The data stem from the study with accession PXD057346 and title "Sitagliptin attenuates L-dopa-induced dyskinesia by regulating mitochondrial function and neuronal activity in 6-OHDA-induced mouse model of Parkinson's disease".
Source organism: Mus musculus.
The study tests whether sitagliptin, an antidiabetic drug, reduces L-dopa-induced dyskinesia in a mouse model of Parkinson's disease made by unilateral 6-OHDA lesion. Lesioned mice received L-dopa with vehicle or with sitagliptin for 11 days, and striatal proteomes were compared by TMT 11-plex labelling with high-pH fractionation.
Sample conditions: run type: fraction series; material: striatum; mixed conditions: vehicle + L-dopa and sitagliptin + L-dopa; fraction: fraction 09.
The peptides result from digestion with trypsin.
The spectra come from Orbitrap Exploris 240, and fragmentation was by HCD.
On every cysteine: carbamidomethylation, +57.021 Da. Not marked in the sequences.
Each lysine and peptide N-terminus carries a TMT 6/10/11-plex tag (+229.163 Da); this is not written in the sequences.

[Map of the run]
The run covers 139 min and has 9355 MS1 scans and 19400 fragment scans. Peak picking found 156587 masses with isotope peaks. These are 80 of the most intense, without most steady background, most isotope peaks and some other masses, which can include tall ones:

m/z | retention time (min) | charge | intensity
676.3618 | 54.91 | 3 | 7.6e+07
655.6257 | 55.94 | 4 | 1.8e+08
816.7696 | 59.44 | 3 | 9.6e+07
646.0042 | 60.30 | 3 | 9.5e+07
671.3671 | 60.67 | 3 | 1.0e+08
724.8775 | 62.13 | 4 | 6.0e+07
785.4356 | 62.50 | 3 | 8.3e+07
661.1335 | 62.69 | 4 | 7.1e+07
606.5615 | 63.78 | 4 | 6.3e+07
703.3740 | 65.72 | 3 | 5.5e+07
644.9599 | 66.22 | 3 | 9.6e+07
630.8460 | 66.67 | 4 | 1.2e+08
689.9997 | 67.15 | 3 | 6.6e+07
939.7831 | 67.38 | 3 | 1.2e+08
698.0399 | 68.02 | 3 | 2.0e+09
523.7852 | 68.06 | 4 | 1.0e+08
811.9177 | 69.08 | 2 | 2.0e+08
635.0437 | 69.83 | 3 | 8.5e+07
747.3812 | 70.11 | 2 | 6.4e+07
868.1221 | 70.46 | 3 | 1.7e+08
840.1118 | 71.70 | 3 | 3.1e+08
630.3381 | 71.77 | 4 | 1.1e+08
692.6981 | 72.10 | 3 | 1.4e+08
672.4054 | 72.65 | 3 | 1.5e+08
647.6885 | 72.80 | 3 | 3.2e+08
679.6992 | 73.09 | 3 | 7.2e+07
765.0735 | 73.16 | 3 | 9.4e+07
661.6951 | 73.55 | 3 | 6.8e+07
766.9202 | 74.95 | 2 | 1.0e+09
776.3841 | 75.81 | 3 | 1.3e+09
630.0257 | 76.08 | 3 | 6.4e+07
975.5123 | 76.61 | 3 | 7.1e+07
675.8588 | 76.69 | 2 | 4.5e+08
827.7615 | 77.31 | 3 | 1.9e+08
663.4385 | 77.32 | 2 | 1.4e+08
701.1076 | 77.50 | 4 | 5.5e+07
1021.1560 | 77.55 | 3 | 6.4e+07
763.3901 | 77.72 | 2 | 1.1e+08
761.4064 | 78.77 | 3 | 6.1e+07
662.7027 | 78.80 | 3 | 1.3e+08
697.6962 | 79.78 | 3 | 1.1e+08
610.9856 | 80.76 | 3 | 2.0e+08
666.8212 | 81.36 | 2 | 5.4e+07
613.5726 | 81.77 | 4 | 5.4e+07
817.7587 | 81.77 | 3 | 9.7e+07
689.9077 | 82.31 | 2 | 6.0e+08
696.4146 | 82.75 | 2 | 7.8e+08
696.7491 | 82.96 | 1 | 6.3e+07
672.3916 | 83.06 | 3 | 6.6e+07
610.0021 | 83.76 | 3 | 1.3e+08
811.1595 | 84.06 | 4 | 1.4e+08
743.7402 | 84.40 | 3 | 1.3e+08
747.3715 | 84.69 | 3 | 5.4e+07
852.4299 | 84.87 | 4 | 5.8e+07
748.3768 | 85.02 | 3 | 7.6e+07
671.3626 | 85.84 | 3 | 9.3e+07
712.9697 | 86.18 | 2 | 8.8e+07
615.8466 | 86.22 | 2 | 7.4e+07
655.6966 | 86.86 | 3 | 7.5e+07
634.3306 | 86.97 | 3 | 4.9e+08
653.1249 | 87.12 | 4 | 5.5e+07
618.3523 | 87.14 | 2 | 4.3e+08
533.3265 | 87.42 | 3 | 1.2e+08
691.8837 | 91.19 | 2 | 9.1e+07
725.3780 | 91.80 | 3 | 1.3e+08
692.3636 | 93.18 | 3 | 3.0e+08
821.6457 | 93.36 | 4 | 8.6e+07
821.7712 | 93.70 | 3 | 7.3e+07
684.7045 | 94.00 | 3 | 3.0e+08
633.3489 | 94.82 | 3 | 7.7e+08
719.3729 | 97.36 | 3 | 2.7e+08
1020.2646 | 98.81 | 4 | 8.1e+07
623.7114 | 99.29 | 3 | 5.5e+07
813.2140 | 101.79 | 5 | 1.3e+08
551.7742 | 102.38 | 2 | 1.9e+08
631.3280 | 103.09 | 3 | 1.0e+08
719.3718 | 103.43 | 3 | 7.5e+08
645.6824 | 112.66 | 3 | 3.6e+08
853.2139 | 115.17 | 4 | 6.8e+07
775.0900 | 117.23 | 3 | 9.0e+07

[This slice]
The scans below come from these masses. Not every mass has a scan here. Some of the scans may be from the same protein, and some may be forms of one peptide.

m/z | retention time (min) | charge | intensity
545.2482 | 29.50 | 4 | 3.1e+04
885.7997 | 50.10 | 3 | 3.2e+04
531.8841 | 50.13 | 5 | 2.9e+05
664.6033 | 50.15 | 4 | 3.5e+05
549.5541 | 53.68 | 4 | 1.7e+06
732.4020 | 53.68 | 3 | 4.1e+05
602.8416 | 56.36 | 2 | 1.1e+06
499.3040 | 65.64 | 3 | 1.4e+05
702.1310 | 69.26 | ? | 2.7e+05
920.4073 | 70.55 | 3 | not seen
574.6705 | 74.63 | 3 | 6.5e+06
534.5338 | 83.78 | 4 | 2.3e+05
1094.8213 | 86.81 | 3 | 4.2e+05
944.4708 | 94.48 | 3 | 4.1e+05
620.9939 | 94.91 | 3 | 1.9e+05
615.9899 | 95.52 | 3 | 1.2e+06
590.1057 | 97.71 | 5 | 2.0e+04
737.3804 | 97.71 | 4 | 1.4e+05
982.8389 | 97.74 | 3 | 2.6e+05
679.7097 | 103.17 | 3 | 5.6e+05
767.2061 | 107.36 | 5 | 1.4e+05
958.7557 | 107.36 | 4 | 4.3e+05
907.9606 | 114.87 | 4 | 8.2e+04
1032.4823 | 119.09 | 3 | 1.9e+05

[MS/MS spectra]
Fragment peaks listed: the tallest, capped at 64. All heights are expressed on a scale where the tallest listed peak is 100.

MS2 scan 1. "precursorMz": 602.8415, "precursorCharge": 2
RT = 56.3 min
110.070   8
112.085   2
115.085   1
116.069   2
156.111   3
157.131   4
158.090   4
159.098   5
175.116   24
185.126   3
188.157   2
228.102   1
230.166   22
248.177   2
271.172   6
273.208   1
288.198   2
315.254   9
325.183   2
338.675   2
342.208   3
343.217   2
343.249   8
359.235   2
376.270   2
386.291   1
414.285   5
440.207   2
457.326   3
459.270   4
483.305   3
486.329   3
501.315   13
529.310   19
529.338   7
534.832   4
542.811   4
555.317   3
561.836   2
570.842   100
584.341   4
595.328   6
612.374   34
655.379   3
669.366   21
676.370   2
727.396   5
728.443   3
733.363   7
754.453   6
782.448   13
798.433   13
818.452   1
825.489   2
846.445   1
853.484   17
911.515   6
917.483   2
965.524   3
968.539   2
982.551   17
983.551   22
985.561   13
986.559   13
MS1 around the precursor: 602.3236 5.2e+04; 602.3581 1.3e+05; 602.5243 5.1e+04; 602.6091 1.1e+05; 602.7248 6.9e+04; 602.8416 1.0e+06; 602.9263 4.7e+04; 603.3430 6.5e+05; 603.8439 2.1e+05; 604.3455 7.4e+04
Peak assignments: 112.085 [imm. R-NH3] | 158.090 [y1-NH3] | 175.116 [y1] | 230.166 [intact tag] | 271.172 [y2-NH3] | 288.198 [y2] | 315.254 [a1] | 342.208 [y3-NH3] | 343.249 [b1] | 359.235 [y3] | 386.291 [a2] | 414.285 [b2] | 501.315 [a3] | 529.310 [b3] | 529.338 [y5] | 570.842 [precursor-CH4SO++] | 612.374 [y6-CH4SO] | 669.366 [b5-CH4SO] | 676.370 [y6] | 727.396 [y7-CH4SO] | 733.363 [b5] | 782.448 [b6-CH4SO] | 798.433 [y8-CH4SO] | 818.452 [a6] | 846.445 [b6] | 853.484 [b7-CH4SO] | 917.483 [b7]
Rank 1: LADM[+15.9949]GIAIR
Confidence in the match: 99%
Protein: RNA-splicing ligase RtcB homolog (Rtcb, Q99LF4)

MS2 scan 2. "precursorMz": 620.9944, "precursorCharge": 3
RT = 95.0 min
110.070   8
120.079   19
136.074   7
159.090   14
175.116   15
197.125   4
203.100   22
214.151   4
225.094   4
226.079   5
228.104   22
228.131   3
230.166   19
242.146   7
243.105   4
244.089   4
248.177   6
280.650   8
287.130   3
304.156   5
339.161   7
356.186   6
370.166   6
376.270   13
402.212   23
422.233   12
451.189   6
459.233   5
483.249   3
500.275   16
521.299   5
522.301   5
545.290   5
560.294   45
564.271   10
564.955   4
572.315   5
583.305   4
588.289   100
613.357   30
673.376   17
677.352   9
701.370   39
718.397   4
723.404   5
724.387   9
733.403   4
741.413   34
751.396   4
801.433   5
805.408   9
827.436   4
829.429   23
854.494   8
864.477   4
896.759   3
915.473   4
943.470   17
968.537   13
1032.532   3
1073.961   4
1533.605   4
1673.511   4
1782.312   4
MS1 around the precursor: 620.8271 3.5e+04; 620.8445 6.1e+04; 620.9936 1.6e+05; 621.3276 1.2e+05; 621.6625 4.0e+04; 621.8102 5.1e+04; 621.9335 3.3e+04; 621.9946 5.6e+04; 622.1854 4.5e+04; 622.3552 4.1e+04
Peak assignments: 159.090 [imm. W] | 175.116 [y1] | 214.151 [int. IQ-CO] | 228.131 [int. NL] | 230.166 [intact tag] | 242.146 [int. IQ] | 243.105 [int. QN] | 287.130 [y2-NH3] | 304.156 [y2] | 356.186 [int. IQN] | 402.212 [b2] | 451.189 [y3] | 500.275 [y4-CH4SO] | 560.294 [a3] | 564.271 [y4] | 588.289 [b3] | 613.357 [y5-CH4SO] | 673.376 [a4] | 677.352 [y5] | 701.370 [b4] | 741.413 [y6-CH4SO] | 801.433 [a5] | 805.408 [y6] | 829.429 [b5] | 854.494 [y7-CH4SO] | 915.473 [a6] | 943.470 [b6] | 968.537 [y8-CH4SO] | 1032.532 [y8]
Rank 1: DGWIQNLQLLM[+15.9949]ER
Confidence in the match: 99%
Protein: Tuberin (Tsc2, Q61037)

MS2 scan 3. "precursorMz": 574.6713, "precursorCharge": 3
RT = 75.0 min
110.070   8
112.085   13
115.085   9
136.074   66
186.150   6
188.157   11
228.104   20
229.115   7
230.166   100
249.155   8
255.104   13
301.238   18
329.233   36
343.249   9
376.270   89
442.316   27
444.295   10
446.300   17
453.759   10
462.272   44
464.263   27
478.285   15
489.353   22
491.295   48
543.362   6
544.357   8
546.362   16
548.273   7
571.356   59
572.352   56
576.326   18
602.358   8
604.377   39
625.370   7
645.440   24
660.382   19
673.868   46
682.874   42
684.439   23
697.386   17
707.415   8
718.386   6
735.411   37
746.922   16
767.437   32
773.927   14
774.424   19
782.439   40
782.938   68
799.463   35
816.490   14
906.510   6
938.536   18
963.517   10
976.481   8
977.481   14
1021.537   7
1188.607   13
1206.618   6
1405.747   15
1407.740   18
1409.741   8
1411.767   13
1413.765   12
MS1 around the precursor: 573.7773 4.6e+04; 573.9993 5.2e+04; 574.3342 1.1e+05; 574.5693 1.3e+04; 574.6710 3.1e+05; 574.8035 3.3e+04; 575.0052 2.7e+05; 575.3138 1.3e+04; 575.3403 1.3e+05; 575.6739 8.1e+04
Peak assignments: 112.085 [imm. R-NH3] | 136.074 [imm. Y] | 229.115 [int. LD] | 230.166 [intact tag] | 301.238 [a1] | 329.233 [b1] | 376.270 [y1] | 442.316 [b2] | 453.759 [y5-NH3++] | 462.272 [y5++] | 478.285 [b6++] | 491.295 [y2] | 543.362 [a3] | 548.273 [int. LDRY] | 571.356 [b3] | 576.326 [y7++] | 604.377 [y3] | 673.868 [b9++] | 684.439 [b4] | 697.386 [y9++] | 767.437 [y4] | 799.463 [b5] | 906.510 [y5-NH3] | 938.536 [b6-NH3] | 1021.537 [y6-NH3]
Rank 1: VIELDRYLDK
Confidence in the match: 99%
Protein: Ectonucleotide pyrophosphatase/phosphodiesterase family member 5 (Enpp5, Q9EQG7)

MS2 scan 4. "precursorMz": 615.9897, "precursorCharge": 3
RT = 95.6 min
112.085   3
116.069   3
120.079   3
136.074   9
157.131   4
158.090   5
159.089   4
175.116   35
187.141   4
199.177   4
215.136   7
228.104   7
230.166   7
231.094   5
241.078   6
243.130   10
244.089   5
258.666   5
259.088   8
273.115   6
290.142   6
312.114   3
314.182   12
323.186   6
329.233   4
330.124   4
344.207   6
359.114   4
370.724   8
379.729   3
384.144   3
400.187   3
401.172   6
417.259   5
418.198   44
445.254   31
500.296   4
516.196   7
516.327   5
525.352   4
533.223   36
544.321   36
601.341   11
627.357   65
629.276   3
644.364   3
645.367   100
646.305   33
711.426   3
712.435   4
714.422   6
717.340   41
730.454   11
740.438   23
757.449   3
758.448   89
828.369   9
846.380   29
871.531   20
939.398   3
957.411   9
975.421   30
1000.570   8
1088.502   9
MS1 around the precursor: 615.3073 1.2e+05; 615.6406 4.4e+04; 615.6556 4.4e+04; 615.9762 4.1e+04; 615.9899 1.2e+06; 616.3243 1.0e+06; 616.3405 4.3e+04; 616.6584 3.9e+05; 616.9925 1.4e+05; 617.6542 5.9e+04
Peak assignments: 112.085 [imm. R-NH3] | 158.090 [y1-NH3] | 175.116 [y1] | 187.141 [int. TL-CO] | 215.136 [int. TL] | 230.166 [intact tag] | 231.094 [int. EE-CO] | 241.078 [int. EE-H2O] | 243.130 [int. LE] | 244.089 [int. DQ] | 259.088 [int. EE] | 273.115 [y2-NH3] | 290.142 [y2] | 312.114 [int. EEA-H2O] | 330.124 [int. EEA] | 344.207 [b1] | 359.114 [int. DQD] | 400.187 [y3-H2O] | 401.172 [y3-NH3] | 417.259 [a2] | 418.198 [y3] | 445.254 [b2] | 516.196 [y4-NH3] | 516.327 [a3] | 533.223 [y4] | 544.321 [b3] | 627.357 [b4-H2O] | 629.276 [y5-NH3] | 645.367 [b4] | 646.305 [y5] | 717.340 [y6] | 730.454 [a5] | 740.438 [b5-H2O] | 758.448 [b5] | 828.369 [y7-H2O] | 846.380 [y7] | 871.531 [b6] | 957.411 [y8-H2O] | 975.421 [y8] | 1000.570 [b7] | 1088.502 [y9]
Rank 1: NTVTLLEEALDQDR
Confidence in the match: 99%
Protein: Arf-GAP with SH3 domain, ANK repeat and PH domain-containing protein 1 (Asap1, Q9QWY8)

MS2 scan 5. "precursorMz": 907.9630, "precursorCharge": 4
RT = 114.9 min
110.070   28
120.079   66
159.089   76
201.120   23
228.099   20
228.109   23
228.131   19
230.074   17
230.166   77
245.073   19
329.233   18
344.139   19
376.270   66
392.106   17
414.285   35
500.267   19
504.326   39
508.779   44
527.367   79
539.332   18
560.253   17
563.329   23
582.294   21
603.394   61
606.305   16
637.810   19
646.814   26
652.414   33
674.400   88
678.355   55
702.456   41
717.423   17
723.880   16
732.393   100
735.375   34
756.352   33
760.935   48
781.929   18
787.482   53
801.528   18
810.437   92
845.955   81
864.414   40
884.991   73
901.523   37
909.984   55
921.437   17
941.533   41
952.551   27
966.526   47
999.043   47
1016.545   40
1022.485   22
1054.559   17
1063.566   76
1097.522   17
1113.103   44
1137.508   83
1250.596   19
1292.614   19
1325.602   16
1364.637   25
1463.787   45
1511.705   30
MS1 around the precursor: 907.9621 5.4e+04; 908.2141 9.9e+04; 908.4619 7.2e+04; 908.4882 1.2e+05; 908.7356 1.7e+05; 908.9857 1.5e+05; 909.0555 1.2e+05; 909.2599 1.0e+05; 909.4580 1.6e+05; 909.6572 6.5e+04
Peak assignments: 120.079 [imm. F] | 159.089 [imm. W] | 201.120 [int. SL] | 228.131 [int. IN] | 230.166 [intact tag] | 329.233 [b1] | 344.139 [int. DDL] | 376.270 [y1] | 539.332 [y2] | 563.329 [b3] | 652.414 [y3] | 678.355 [b4] | 723.880 [y11-NH3++] | 732.393 [y11++] | 735.375 [b5] | 781.929 [y12++] | 810.437 [y13++] | 845.955 [y14++] | 864.414 [b6] | 909.984 [y15++] | 921.437 [b7] | 966.526 [y16++] | 1022.485 [b8] | 1137.508 [b9] | 1250.596 [b10] | 1364.637 [b11] | 1463.787 [y11] | 1511.705 [b12]
Rank 1: VFSN[+0.9840]GEGTDINFWIQAGVPGASLRDDLYK
Confidence in the match: 99%
Protein: Carboxypeptidase Q (Cpq, Q9WVJ3)

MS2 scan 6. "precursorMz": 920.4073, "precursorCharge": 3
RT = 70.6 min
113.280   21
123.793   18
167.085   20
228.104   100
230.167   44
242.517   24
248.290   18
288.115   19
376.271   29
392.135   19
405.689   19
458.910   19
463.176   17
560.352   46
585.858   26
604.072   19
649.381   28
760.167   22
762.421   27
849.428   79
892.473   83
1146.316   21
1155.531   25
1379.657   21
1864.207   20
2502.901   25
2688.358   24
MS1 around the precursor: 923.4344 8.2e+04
Peak assignments: no assignments
Rank 1: unidentified

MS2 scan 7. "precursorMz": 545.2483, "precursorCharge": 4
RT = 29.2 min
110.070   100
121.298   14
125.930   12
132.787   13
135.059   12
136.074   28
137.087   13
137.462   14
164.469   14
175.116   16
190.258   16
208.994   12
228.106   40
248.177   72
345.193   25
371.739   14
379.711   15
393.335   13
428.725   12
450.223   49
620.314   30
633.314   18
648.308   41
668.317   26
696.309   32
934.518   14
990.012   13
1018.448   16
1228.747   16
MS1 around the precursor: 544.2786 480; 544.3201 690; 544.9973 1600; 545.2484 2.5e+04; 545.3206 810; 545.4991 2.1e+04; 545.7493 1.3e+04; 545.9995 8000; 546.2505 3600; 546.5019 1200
Peak assignments: no assignments
Rank 1: unknown

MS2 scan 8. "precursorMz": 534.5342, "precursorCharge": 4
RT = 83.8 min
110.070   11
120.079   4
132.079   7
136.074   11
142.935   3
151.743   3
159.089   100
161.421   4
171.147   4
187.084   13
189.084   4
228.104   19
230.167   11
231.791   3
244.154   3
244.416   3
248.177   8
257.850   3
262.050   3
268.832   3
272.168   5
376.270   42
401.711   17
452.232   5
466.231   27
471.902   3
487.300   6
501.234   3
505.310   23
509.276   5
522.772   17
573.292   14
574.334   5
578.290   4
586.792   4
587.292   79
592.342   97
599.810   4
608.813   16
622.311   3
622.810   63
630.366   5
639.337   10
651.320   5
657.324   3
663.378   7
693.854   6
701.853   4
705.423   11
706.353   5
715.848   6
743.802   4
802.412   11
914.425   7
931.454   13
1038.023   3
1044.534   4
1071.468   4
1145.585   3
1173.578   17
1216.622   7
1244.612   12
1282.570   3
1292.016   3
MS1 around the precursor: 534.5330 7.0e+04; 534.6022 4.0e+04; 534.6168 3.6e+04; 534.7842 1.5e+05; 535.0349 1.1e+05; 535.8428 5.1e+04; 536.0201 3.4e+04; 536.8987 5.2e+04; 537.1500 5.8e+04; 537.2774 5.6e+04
Peak assignments: no assignments
Rank 1: not identified

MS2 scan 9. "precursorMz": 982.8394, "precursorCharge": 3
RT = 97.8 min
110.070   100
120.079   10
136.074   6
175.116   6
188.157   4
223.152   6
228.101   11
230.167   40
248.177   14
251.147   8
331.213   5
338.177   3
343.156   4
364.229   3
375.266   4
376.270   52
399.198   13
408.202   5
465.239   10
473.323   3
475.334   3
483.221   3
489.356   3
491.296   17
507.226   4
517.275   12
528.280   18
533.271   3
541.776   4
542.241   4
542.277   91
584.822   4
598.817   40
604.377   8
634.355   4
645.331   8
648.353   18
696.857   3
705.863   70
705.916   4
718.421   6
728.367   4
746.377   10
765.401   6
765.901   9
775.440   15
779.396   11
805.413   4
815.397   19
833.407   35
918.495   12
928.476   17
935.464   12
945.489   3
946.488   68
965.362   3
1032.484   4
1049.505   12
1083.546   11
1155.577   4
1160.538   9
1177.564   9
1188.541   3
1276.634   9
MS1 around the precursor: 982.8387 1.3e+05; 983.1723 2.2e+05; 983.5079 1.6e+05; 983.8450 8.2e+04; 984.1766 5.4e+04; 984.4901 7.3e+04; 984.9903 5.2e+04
Peak assignments: 110.070 [imm. H] | 120.079 [imm. F] | 223.152 [int. LH-CO] | 230.167 [intact tag] | 251.147 [int. LH] | 331.213 [b1] | 338.177 [int. SLH] | 343.156 [int. NLD] | 364.229 [int. LHL] | 376.270 [y1] | 465.239 [int. HLVD] | 491.296 [y2] | 517.275 [b3] | 533.271 [b8-H2O++] | 542.277 [b8++] | 598.817 [b9++] | 604.377 [y3] | 645.331 [b4] | 648.353 [b10++] | 696.857 [b11-H2O++] | 705.863 [b11++] | 718.421 [y4] | 728.367 [b5-H2O] | 746.377 [b5] | 775.440 [y5] | 779.396 [b12++] | 805.413 [a6] | 815.397 [b6-H2O] | 833.407 [b6] | 918.495 [a7] | 928.476 [b7-H2O] | 935.464 [y6] | 946.488 [b7] | 1032.484 [y7-NH3] | 1049.505 [y7] | 1083.546 [b8] | 1160.538 [y8-NH3] | 1177.564 [y8] | 1276.634 [y9]
Rank 1: TADQTSLHLVDFLVQNCGNLDK
Confidence in the match: 99%
Protein: Arf-GAP with SH3 domain, ANK repeat and PH domain-containing protein 1 (Asap1, Q9QWY8)

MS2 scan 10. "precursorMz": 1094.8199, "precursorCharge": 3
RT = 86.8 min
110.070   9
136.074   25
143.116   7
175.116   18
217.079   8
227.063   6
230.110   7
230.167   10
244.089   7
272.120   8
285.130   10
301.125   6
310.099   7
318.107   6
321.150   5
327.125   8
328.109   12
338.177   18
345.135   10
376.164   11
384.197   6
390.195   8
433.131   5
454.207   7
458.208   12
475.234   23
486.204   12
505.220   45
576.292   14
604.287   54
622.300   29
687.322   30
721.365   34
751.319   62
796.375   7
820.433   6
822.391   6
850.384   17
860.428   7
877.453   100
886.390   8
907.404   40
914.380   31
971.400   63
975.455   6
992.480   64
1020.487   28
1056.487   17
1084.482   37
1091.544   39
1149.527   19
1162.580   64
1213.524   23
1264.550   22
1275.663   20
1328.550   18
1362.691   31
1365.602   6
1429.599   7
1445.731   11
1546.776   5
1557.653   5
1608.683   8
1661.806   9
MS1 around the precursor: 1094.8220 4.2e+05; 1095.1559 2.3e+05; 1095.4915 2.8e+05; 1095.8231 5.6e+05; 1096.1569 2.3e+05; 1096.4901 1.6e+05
Peak assignments: 110.070 [imm. H] | 136.074 [imm. Y] | 175.116 [y1] | 217.079 [int. DT] | 230.110 [int. TQ] | 230.167 [intact tag] | 244.089 [int. QD] | 272.120 [int. VDG] | 285.130 [int. FH] | 301.125 [int. HY] | 321.150 [y2-NH3] | 327.125 [int. DTQ-H2O] | 338.177 [y2] | 345.135 [int. DTQ] | 384.197 [int. VFH] | 390.195 [b1] | 458.208 [y3-NH3] | 475.234 [y3] | 505.220 [b2] | 576.292 [a3] | 604.287 [b3] | 622.300 [y4] | 687.322 [b4-CH4SO] | 721.365 [y5] | 751.319 [b4] | 820.433 [y6] | 850.384 [b5-CH4SO] | 860.428 [y7-NH3] | 877.453 [y7] | 886.390 [a5] | 907.404 [b6-CH4SO] | 914.380 [b5] | 971.400 [b6] | 975.455 [y8-NH3] | 992.480 [y8] | 1020.487 [b7-CH4SO] | 1056.487 [a7] | 1084.482 [b7] | 1091.544 [y9] | 1149.527 [b8-CH4SO] | 1162.580 [y10] | 1213.524 [b8] | 1264.550 [b9-CH4SO] | 1275.663 [y11] | 1328.550 [b9] | 1362.691 [y12] | 1365.602 [b10-CH4SO] | 1429.599 [b10] | 1445.731 [y13-CH4SO] | 1546.776 [y14-CH4SO] | 1557.653 [b11] | 1608.683 [b12-CH4SO] | 1661.806 [y15-CH4SO]
Rank 1: CDVM[+15.9949]YGIEDTQDTM[+15.9949]SLAVDGVVFHYR
Confidence in the match: 99%
Protein: Versican core protein (Vcan, Q62059)

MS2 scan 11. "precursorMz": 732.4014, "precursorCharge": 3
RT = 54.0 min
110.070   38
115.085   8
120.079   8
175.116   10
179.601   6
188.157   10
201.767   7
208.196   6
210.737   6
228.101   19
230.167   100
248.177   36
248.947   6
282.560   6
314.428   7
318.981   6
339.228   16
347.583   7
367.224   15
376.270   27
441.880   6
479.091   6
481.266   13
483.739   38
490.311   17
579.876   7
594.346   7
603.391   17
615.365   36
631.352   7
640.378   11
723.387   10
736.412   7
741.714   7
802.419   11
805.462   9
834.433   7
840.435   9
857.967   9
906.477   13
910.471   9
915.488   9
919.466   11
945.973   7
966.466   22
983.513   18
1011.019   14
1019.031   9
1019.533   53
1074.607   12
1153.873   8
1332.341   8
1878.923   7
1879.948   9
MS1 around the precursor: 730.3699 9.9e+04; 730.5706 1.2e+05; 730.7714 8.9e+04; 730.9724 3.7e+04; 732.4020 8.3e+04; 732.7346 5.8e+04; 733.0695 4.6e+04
Peak assignments: 110.070 [imm. H] | 230.167 [intact tag] | 339.228 [a1] | 367.224 [b1] | 376.270 [y1] | 481.266 [b2] | 483.739 [b6++] | 490.311 [y2] | 594.346 [b3] | 603.391 [y3] | 615.365 [y8++] | 723.387 [b4] | 857.967 [y12++] | 906.477 [y13-NH3++] | 910.471 [b13++] | 966.466 [b6]
Rank 1: HNLEQDLVREELNK
Confidence in the match: 99%
Protein: Serine/threonine-protein kinase TAO1 (Taok1, Q5F2E8)

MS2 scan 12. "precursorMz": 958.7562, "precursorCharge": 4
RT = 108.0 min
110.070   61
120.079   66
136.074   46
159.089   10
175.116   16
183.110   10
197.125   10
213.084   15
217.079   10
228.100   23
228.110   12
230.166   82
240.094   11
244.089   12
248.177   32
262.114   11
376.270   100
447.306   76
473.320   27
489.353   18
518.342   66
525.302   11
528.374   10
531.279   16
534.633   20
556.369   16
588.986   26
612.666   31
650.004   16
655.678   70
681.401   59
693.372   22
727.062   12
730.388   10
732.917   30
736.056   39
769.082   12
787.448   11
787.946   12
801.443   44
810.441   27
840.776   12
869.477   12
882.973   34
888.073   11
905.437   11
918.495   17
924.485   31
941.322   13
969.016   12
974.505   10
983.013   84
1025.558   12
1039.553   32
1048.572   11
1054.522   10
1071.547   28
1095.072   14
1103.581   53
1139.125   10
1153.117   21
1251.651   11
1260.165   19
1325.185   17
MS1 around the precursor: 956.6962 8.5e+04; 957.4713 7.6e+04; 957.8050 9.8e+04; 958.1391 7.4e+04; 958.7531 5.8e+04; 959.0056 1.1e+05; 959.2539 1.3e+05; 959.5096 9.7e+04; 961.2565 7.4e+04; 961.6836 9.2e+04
Peak assignments: 110.070 [imm. H] | 120.079 [imm. F] | 136.074 [imm. Y] | 230.166 [intact tag] | 244.089 [int. NE] | 262.114 [int. FN] | 376.270 [y1] | 447.306 [y2] | 518.342 [y3] | 528.374 [a3] | 534.633 [b14+++] | 556.369 [b3] | 588.986 [b15+++] | 612.666 [b16+++] | 655.678 [b17+++] | 681.401 [y4] | 693.372 [b18+++] | 732.917 [b13++] | 736.056 [b19+++] | 769.082 [b20+++] | 801.443 [b14++] | 810.441 [y5] | 882.973 [b15++] | 918.495 [b16++] | 924.485 [y6] | 974.505 [b17-NH3++] | 983.013 [b17++] | 1039.553 [b18++] | 1054.522 [y7-NH3] | 1071.547 [y7] | 1095.072 [b19-NH3++] | 1103.581 [b19++] | 1153.117 [b20++] | 1251.651 [b22-NH3++] | 1260.165 [b22++]
Rank 1: RGLPQLGTLGAGNHYAEIQVVDEIFNEYAAK
Confidence in the match: 99%
Protein: RNA-splicing ligase RtcB homolog (Rtcb, Q99LF4)

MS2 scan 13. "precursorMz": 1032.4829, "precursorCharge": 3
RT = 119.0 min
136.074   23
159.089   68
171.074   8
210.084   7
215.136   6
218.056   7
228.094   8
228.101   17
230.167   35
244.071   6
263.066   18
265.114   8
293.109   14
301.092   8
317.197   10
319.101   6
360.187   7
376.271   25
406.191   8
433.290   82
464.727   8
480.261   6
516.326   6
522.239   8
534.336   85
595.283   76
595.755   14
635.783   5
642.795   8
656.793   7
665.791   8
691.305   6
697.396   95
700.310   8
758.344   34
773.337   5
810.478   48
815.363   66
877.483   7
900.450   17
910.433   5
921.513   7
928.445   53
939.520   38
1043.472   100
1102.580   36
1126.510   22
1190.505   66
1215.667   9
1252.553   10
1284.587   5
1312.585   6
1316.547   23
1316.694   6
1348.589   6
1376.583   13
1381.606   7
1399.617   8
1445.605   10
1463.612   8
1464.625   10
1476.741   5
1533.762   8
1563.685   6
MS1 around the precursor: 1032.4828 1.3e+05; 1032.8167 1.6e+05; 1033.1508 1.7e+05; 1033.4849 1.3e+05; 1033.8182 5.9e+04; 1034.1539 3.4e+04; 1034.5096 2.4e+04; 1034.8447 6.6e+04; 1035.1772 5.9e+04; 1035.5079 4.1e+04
Peak assignments: 136.074 [imm. Y] | 159.089 [imm. W] | 215.136 [int. TL] | 218.056 [int. GC] | 230.167 [intact tag] | 263.066 [int. DM[+15.9949]] | 265.114 [int. YT] | 293.109 [int. YE] | 301.092 [int. GCT-H2O] | 317.197 [b1] | 319.101 [int. GCT] | 376.271 [y1] | 406.191 [int. LYE] | 433.290 [y2] | 480.261 [b2] | 516.326 [y3-H2O] | 534.336 [y3] | 595.283 [b3] | 697.396 [y4] | 758.344 [b4] | 810.478 [y5] | 815.363 [b5] | 900.450 [a6] | 910.433 [b6-H2O] | 921.513 [y6-H2O] | 928.445 [b6] | 939.520 [y6] | 1043.472 [b7] | 1102.580 [y7] | 1126.510 [b8-CH4SO] | 1190.505 [b8] | 1215.667 [y8] | 1312.585 [b9-CH4SO] | 1348.589 [a9] | 1376.583 [b9] | 1381.606 [y21-NH3++] | 1399.617 [b10-CH4SO] | 1445.605 [b10-H2O] | 1463.612 [b10] | 1464.625 [b10 13C] | 1476.741 [y10] | 1533.762 [y11]
Rank 1: SYDYGIDM[+15.9949]WSVGCTLYELYTGK
Confidence in the match: 99%
Protein: Serine/threonine-protein kinase PRP4 homolog (Prp4k, Q61136)

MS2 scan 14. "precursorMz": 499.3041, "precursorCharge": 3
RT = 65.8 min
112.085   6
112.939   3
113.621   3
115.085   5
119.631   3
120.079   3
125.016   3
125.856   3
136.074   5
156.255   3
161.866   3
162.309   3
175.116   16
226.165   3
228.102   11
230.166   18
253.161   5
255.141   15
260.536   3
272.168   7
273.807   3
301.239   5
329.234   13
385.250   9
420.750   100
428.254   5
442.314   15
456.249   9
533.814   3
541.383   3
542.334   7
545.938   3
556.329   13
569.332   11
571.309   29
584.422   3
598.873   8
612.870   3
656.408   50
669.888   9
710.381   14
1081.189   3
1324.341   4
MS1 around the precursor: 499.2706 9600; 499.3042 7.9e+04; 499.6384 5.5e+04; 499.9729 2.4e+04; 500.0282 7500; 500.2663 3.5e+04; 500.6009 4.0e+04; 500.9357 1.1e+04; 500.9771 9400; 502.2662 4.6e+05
Peak assignments: 112.085 [imm. R-NH3] | 175.116 [y1] | 230.166 [intact tag] | 255.141 [y2-NH3] | 272.168 [y2] | 301.239 [a1] | 329.234 [b1] | 385.250 [y3] | 420.750 [y7++] | 442.314 [b2] | 456.249 [int. IRGE] | 541.383 [b3] | 556.329 [b8++] | 571.309 [y5] | 612.870 [b9++] | 656.408 [b4] | 710.381 [y6-NH3]
Rank 1: VLVDIRGELPR
Confidence in the match: 99%
Protein: Squalene monooxygenase (Sqle, P52019)

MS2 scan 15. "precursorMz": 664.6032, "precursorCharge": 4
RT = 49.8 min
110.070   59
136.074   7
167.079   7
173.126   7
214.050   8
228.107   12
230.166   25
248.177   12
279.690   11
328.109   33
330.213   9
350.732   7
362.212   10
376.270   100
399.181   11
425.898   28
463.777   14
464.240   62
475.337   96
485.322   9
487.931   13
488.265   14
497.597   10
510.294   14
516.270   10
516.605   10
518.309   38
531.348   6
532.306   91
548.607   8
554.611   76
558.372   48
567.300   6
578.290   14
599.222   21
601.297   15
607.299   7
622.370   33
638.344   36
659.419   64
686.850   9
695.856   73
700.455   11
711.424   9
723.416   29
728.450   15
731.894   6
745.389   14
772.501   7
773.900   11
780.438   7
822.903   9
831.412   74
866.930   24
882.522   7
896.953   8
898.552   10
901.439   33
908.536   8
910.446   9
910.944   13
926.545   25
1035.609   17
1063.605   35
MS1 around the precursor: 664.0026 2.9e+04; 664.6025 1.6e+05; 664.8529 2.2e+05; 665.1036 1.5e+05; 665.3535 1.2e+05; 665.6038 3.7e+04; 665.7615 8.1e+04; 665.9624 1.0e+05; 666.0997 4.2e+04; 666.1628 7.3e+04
Peak assignments: 110.070 [imm. H] | 230.166 [intact tag] | 328.109 [int. PDD] | 330.213 [y4-CH4SO++] | 362.212 [y4++] | 376.270 [y1] | 425.898 [b10+++] | 463.777 [b7++] | 464.240 [b11+++] | 475.337 [y2] | 516.270 [b13+++] | 516.605 [b13+++ 13C] | 532.306 [b8++] | 554.611 [b14+++] | 558.372 [y3-CH4SO] | 578.290 [b15+++] | 599.222 [int. PDDVGD] | 607.299 [b16+++] | 622.370 [y3] | 638.344 [b10++] | 659.419 [y4-CH4SO] | 686.850 [b11-H2O++] | 695.856 [b11++] | 700.455 [a5] | 711.424 [b5-NH3] | 723.416 [y4] | 728.450 [b5] | 745.389 [b12++] | 772.501 [y5-CH4SO] | 773.900 [b13++] | 822.903 [b14-NH3++] | 831.412 [b14++] | 866.930 [b15++] | 898.552 [a7] | 901.439 [b16-H2O++] | 908.536 [b7-H2O] | 910.446 [b16++] | 910.944 [b16++ 13C] | 926.545 [b7] | 1035.609 [a8] | 1063.605 [b8]
Rank 1: GRVSVPTHPDDVGDASLTM[+15.9949]VK
Confidence in the match: 99%
Protein: Versican core protein (Vcan, Q62059)

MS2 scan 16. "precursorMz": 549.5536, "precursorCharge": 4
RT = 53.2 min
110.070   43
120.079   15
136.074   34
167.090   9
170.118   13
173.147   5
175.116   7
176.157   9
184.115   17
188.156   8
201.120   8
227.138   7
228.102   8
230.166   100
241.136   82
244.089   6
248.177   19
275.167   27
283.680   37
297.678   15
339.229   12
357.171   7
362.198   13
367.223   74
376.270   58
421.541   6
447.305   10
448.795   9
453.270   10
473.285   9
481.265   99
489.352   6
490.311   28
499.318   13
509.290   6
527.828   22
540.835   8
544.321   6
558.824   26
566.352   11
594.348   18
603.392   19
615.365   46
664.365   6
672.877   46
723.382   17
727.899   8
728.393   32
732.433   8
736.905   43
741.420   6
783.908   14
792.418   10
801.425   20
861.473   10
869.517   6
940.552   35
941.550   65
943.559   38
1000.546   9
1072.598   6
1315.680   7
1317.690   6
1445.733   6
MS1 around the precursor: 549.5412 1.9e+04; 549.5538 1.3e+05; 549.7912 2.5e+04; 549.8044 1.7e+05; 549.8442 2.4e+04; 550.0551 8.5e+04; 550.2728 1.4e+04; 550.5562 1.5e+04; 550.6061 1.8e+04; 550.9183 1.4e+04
Same neutral mass as scan 11, in a different charge state. The peaks in common include scan 11's b1, b2, b3, y1, y2, y3 and y8++.
Peak assignments: 110.070 [imm. H] | 184.115 [b1++] | 230.166 [intact tag] | 241.136 [b2++] | 244.089 [int. QD] | 297.678 [b3++] | 339.229 [a1] | 357.171 [int. NLE] | 362.198 [b4++] | 367.223 [b1] | 376.270 [y1] | 453.270 [a2] | 473.285 [y2-NH3] | 481.265 [b2] | 490.311 [y2] | 509.290 [y6++] | 558.824 [y7++] | 566.352 [a3] | 594.348 [b3] | 603.392 [y3] | 615.365 [y8++] | 664.365 [y9-NH3++] | 672.877 [y9++] | 723.382 [b10-H2O++] | 727.899 [y10-H2O++] | 728.393 [y10-NH3++] | 732.433 [y4] | 736.905 [y10++] | 792.418 [y11-H2O++] | 801.425 [y11++] | 861.473 [y5] | 1000.546 [y6-NH3] | 1317.690 [b9-NH3]
Rank 1: HNLEQDLVREELNK
Confidence in the match: 99%
Protein: Serine/threonine-protein kinase TAO1 (Taok1, Q5F2E8)

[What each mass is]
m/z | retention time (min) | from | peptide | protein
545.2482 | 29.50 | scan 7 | unknown | -
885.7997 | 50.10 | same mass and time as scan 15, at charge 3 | GRVSVPTHPDDVGDASLTM[+15.9949]VK | Vcan
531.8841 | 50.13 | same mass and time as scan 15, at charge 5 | GRVSVPTHPDDVGDASLTM[+15.9949]VK | Vcan
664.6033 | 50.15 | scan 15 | GRVSVPTHPDDVGDASLTM[+15.9949]VK | Vcan
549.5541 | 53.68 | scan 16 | HNLEQDLVREELNK | Taok1
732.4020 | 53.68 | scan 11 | HNLEQDLVREELNK | Taok1
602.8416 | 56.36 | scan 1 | LADM[+15.9949]GIAIR | Rtcb
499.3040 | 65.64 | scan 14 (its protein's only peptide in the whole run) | VLVDIRGELPR | Sqle (rests on one peptide)
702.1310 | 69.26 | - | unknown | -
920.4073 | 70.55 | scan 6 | unknown | -
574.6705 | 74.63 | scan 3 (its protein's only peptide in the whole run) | VIELDRYLDK | Enpp5 (rests on one peptide)
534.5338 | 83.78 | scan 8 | unknown | -
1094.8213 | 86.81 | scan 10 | CDVM[+15.9949]YGIEDTQDTM[+15.9949]SLAVDGVVFHYR | Vcan
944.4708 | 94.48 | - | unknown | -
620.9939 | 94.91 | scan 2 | DGWIQNLQLLM[+15.9949]ER | Tsc2
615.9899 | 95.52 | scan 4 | NTVTLLEEALDQDR | Asap1
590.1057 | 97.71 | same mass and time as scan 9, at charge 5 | TADQTSLHLVDFLVQNCGNLDK | Asap1
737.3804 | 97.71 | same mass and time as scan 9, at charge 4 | TADQTSLHLVDFLVQNCGNLDK | Asap1
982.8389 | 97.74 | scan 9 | TADQTSLHLVDFLVQNCGNLDK | Asap1
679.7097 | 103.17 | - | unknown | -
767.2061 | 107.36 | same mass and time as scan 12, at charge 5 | RGLPQLGTLGAGNHYAEIQVVDEIFNEYAAK | Rtcb
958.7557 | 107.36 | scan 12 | RGLPQLGTLGAGNHYAEIQVVDEIFNEYAAK | Rtcb
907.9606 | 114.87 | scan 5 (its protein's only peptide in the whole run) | VFSN[+0.9840]GEGTDINFWIQAGVPGASLRDDLYK | Cpq (rests on one peptide)
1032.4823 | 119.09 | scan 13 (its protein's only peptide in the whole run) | SYDYGIDM[+15.9949]WSVGCTLYELYTGK | Prp4k (rests on one peptide)

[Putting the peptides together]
- Scans 1 and 12: 2 peptides of RNA-splicing ligase RtcB homolog (Rtcb, Q99LF4). These scans cover residues 214-244 and 452-460 of its 505 residues.
- Scans 4 and 9: 2 peptides of Arf-GAP with SH3 domain, ANK repeat and PH domain-containing protein 1 (Asap1, Q9QWY8). These scans cover residues 55-68 and 626-647 of its 1147 residues.
- Scans 10 and 15: 2 peptides of Versican core protein (Vcan, Q62059). These scans cover residues 99-119 and 130-155 of its 3357 residues.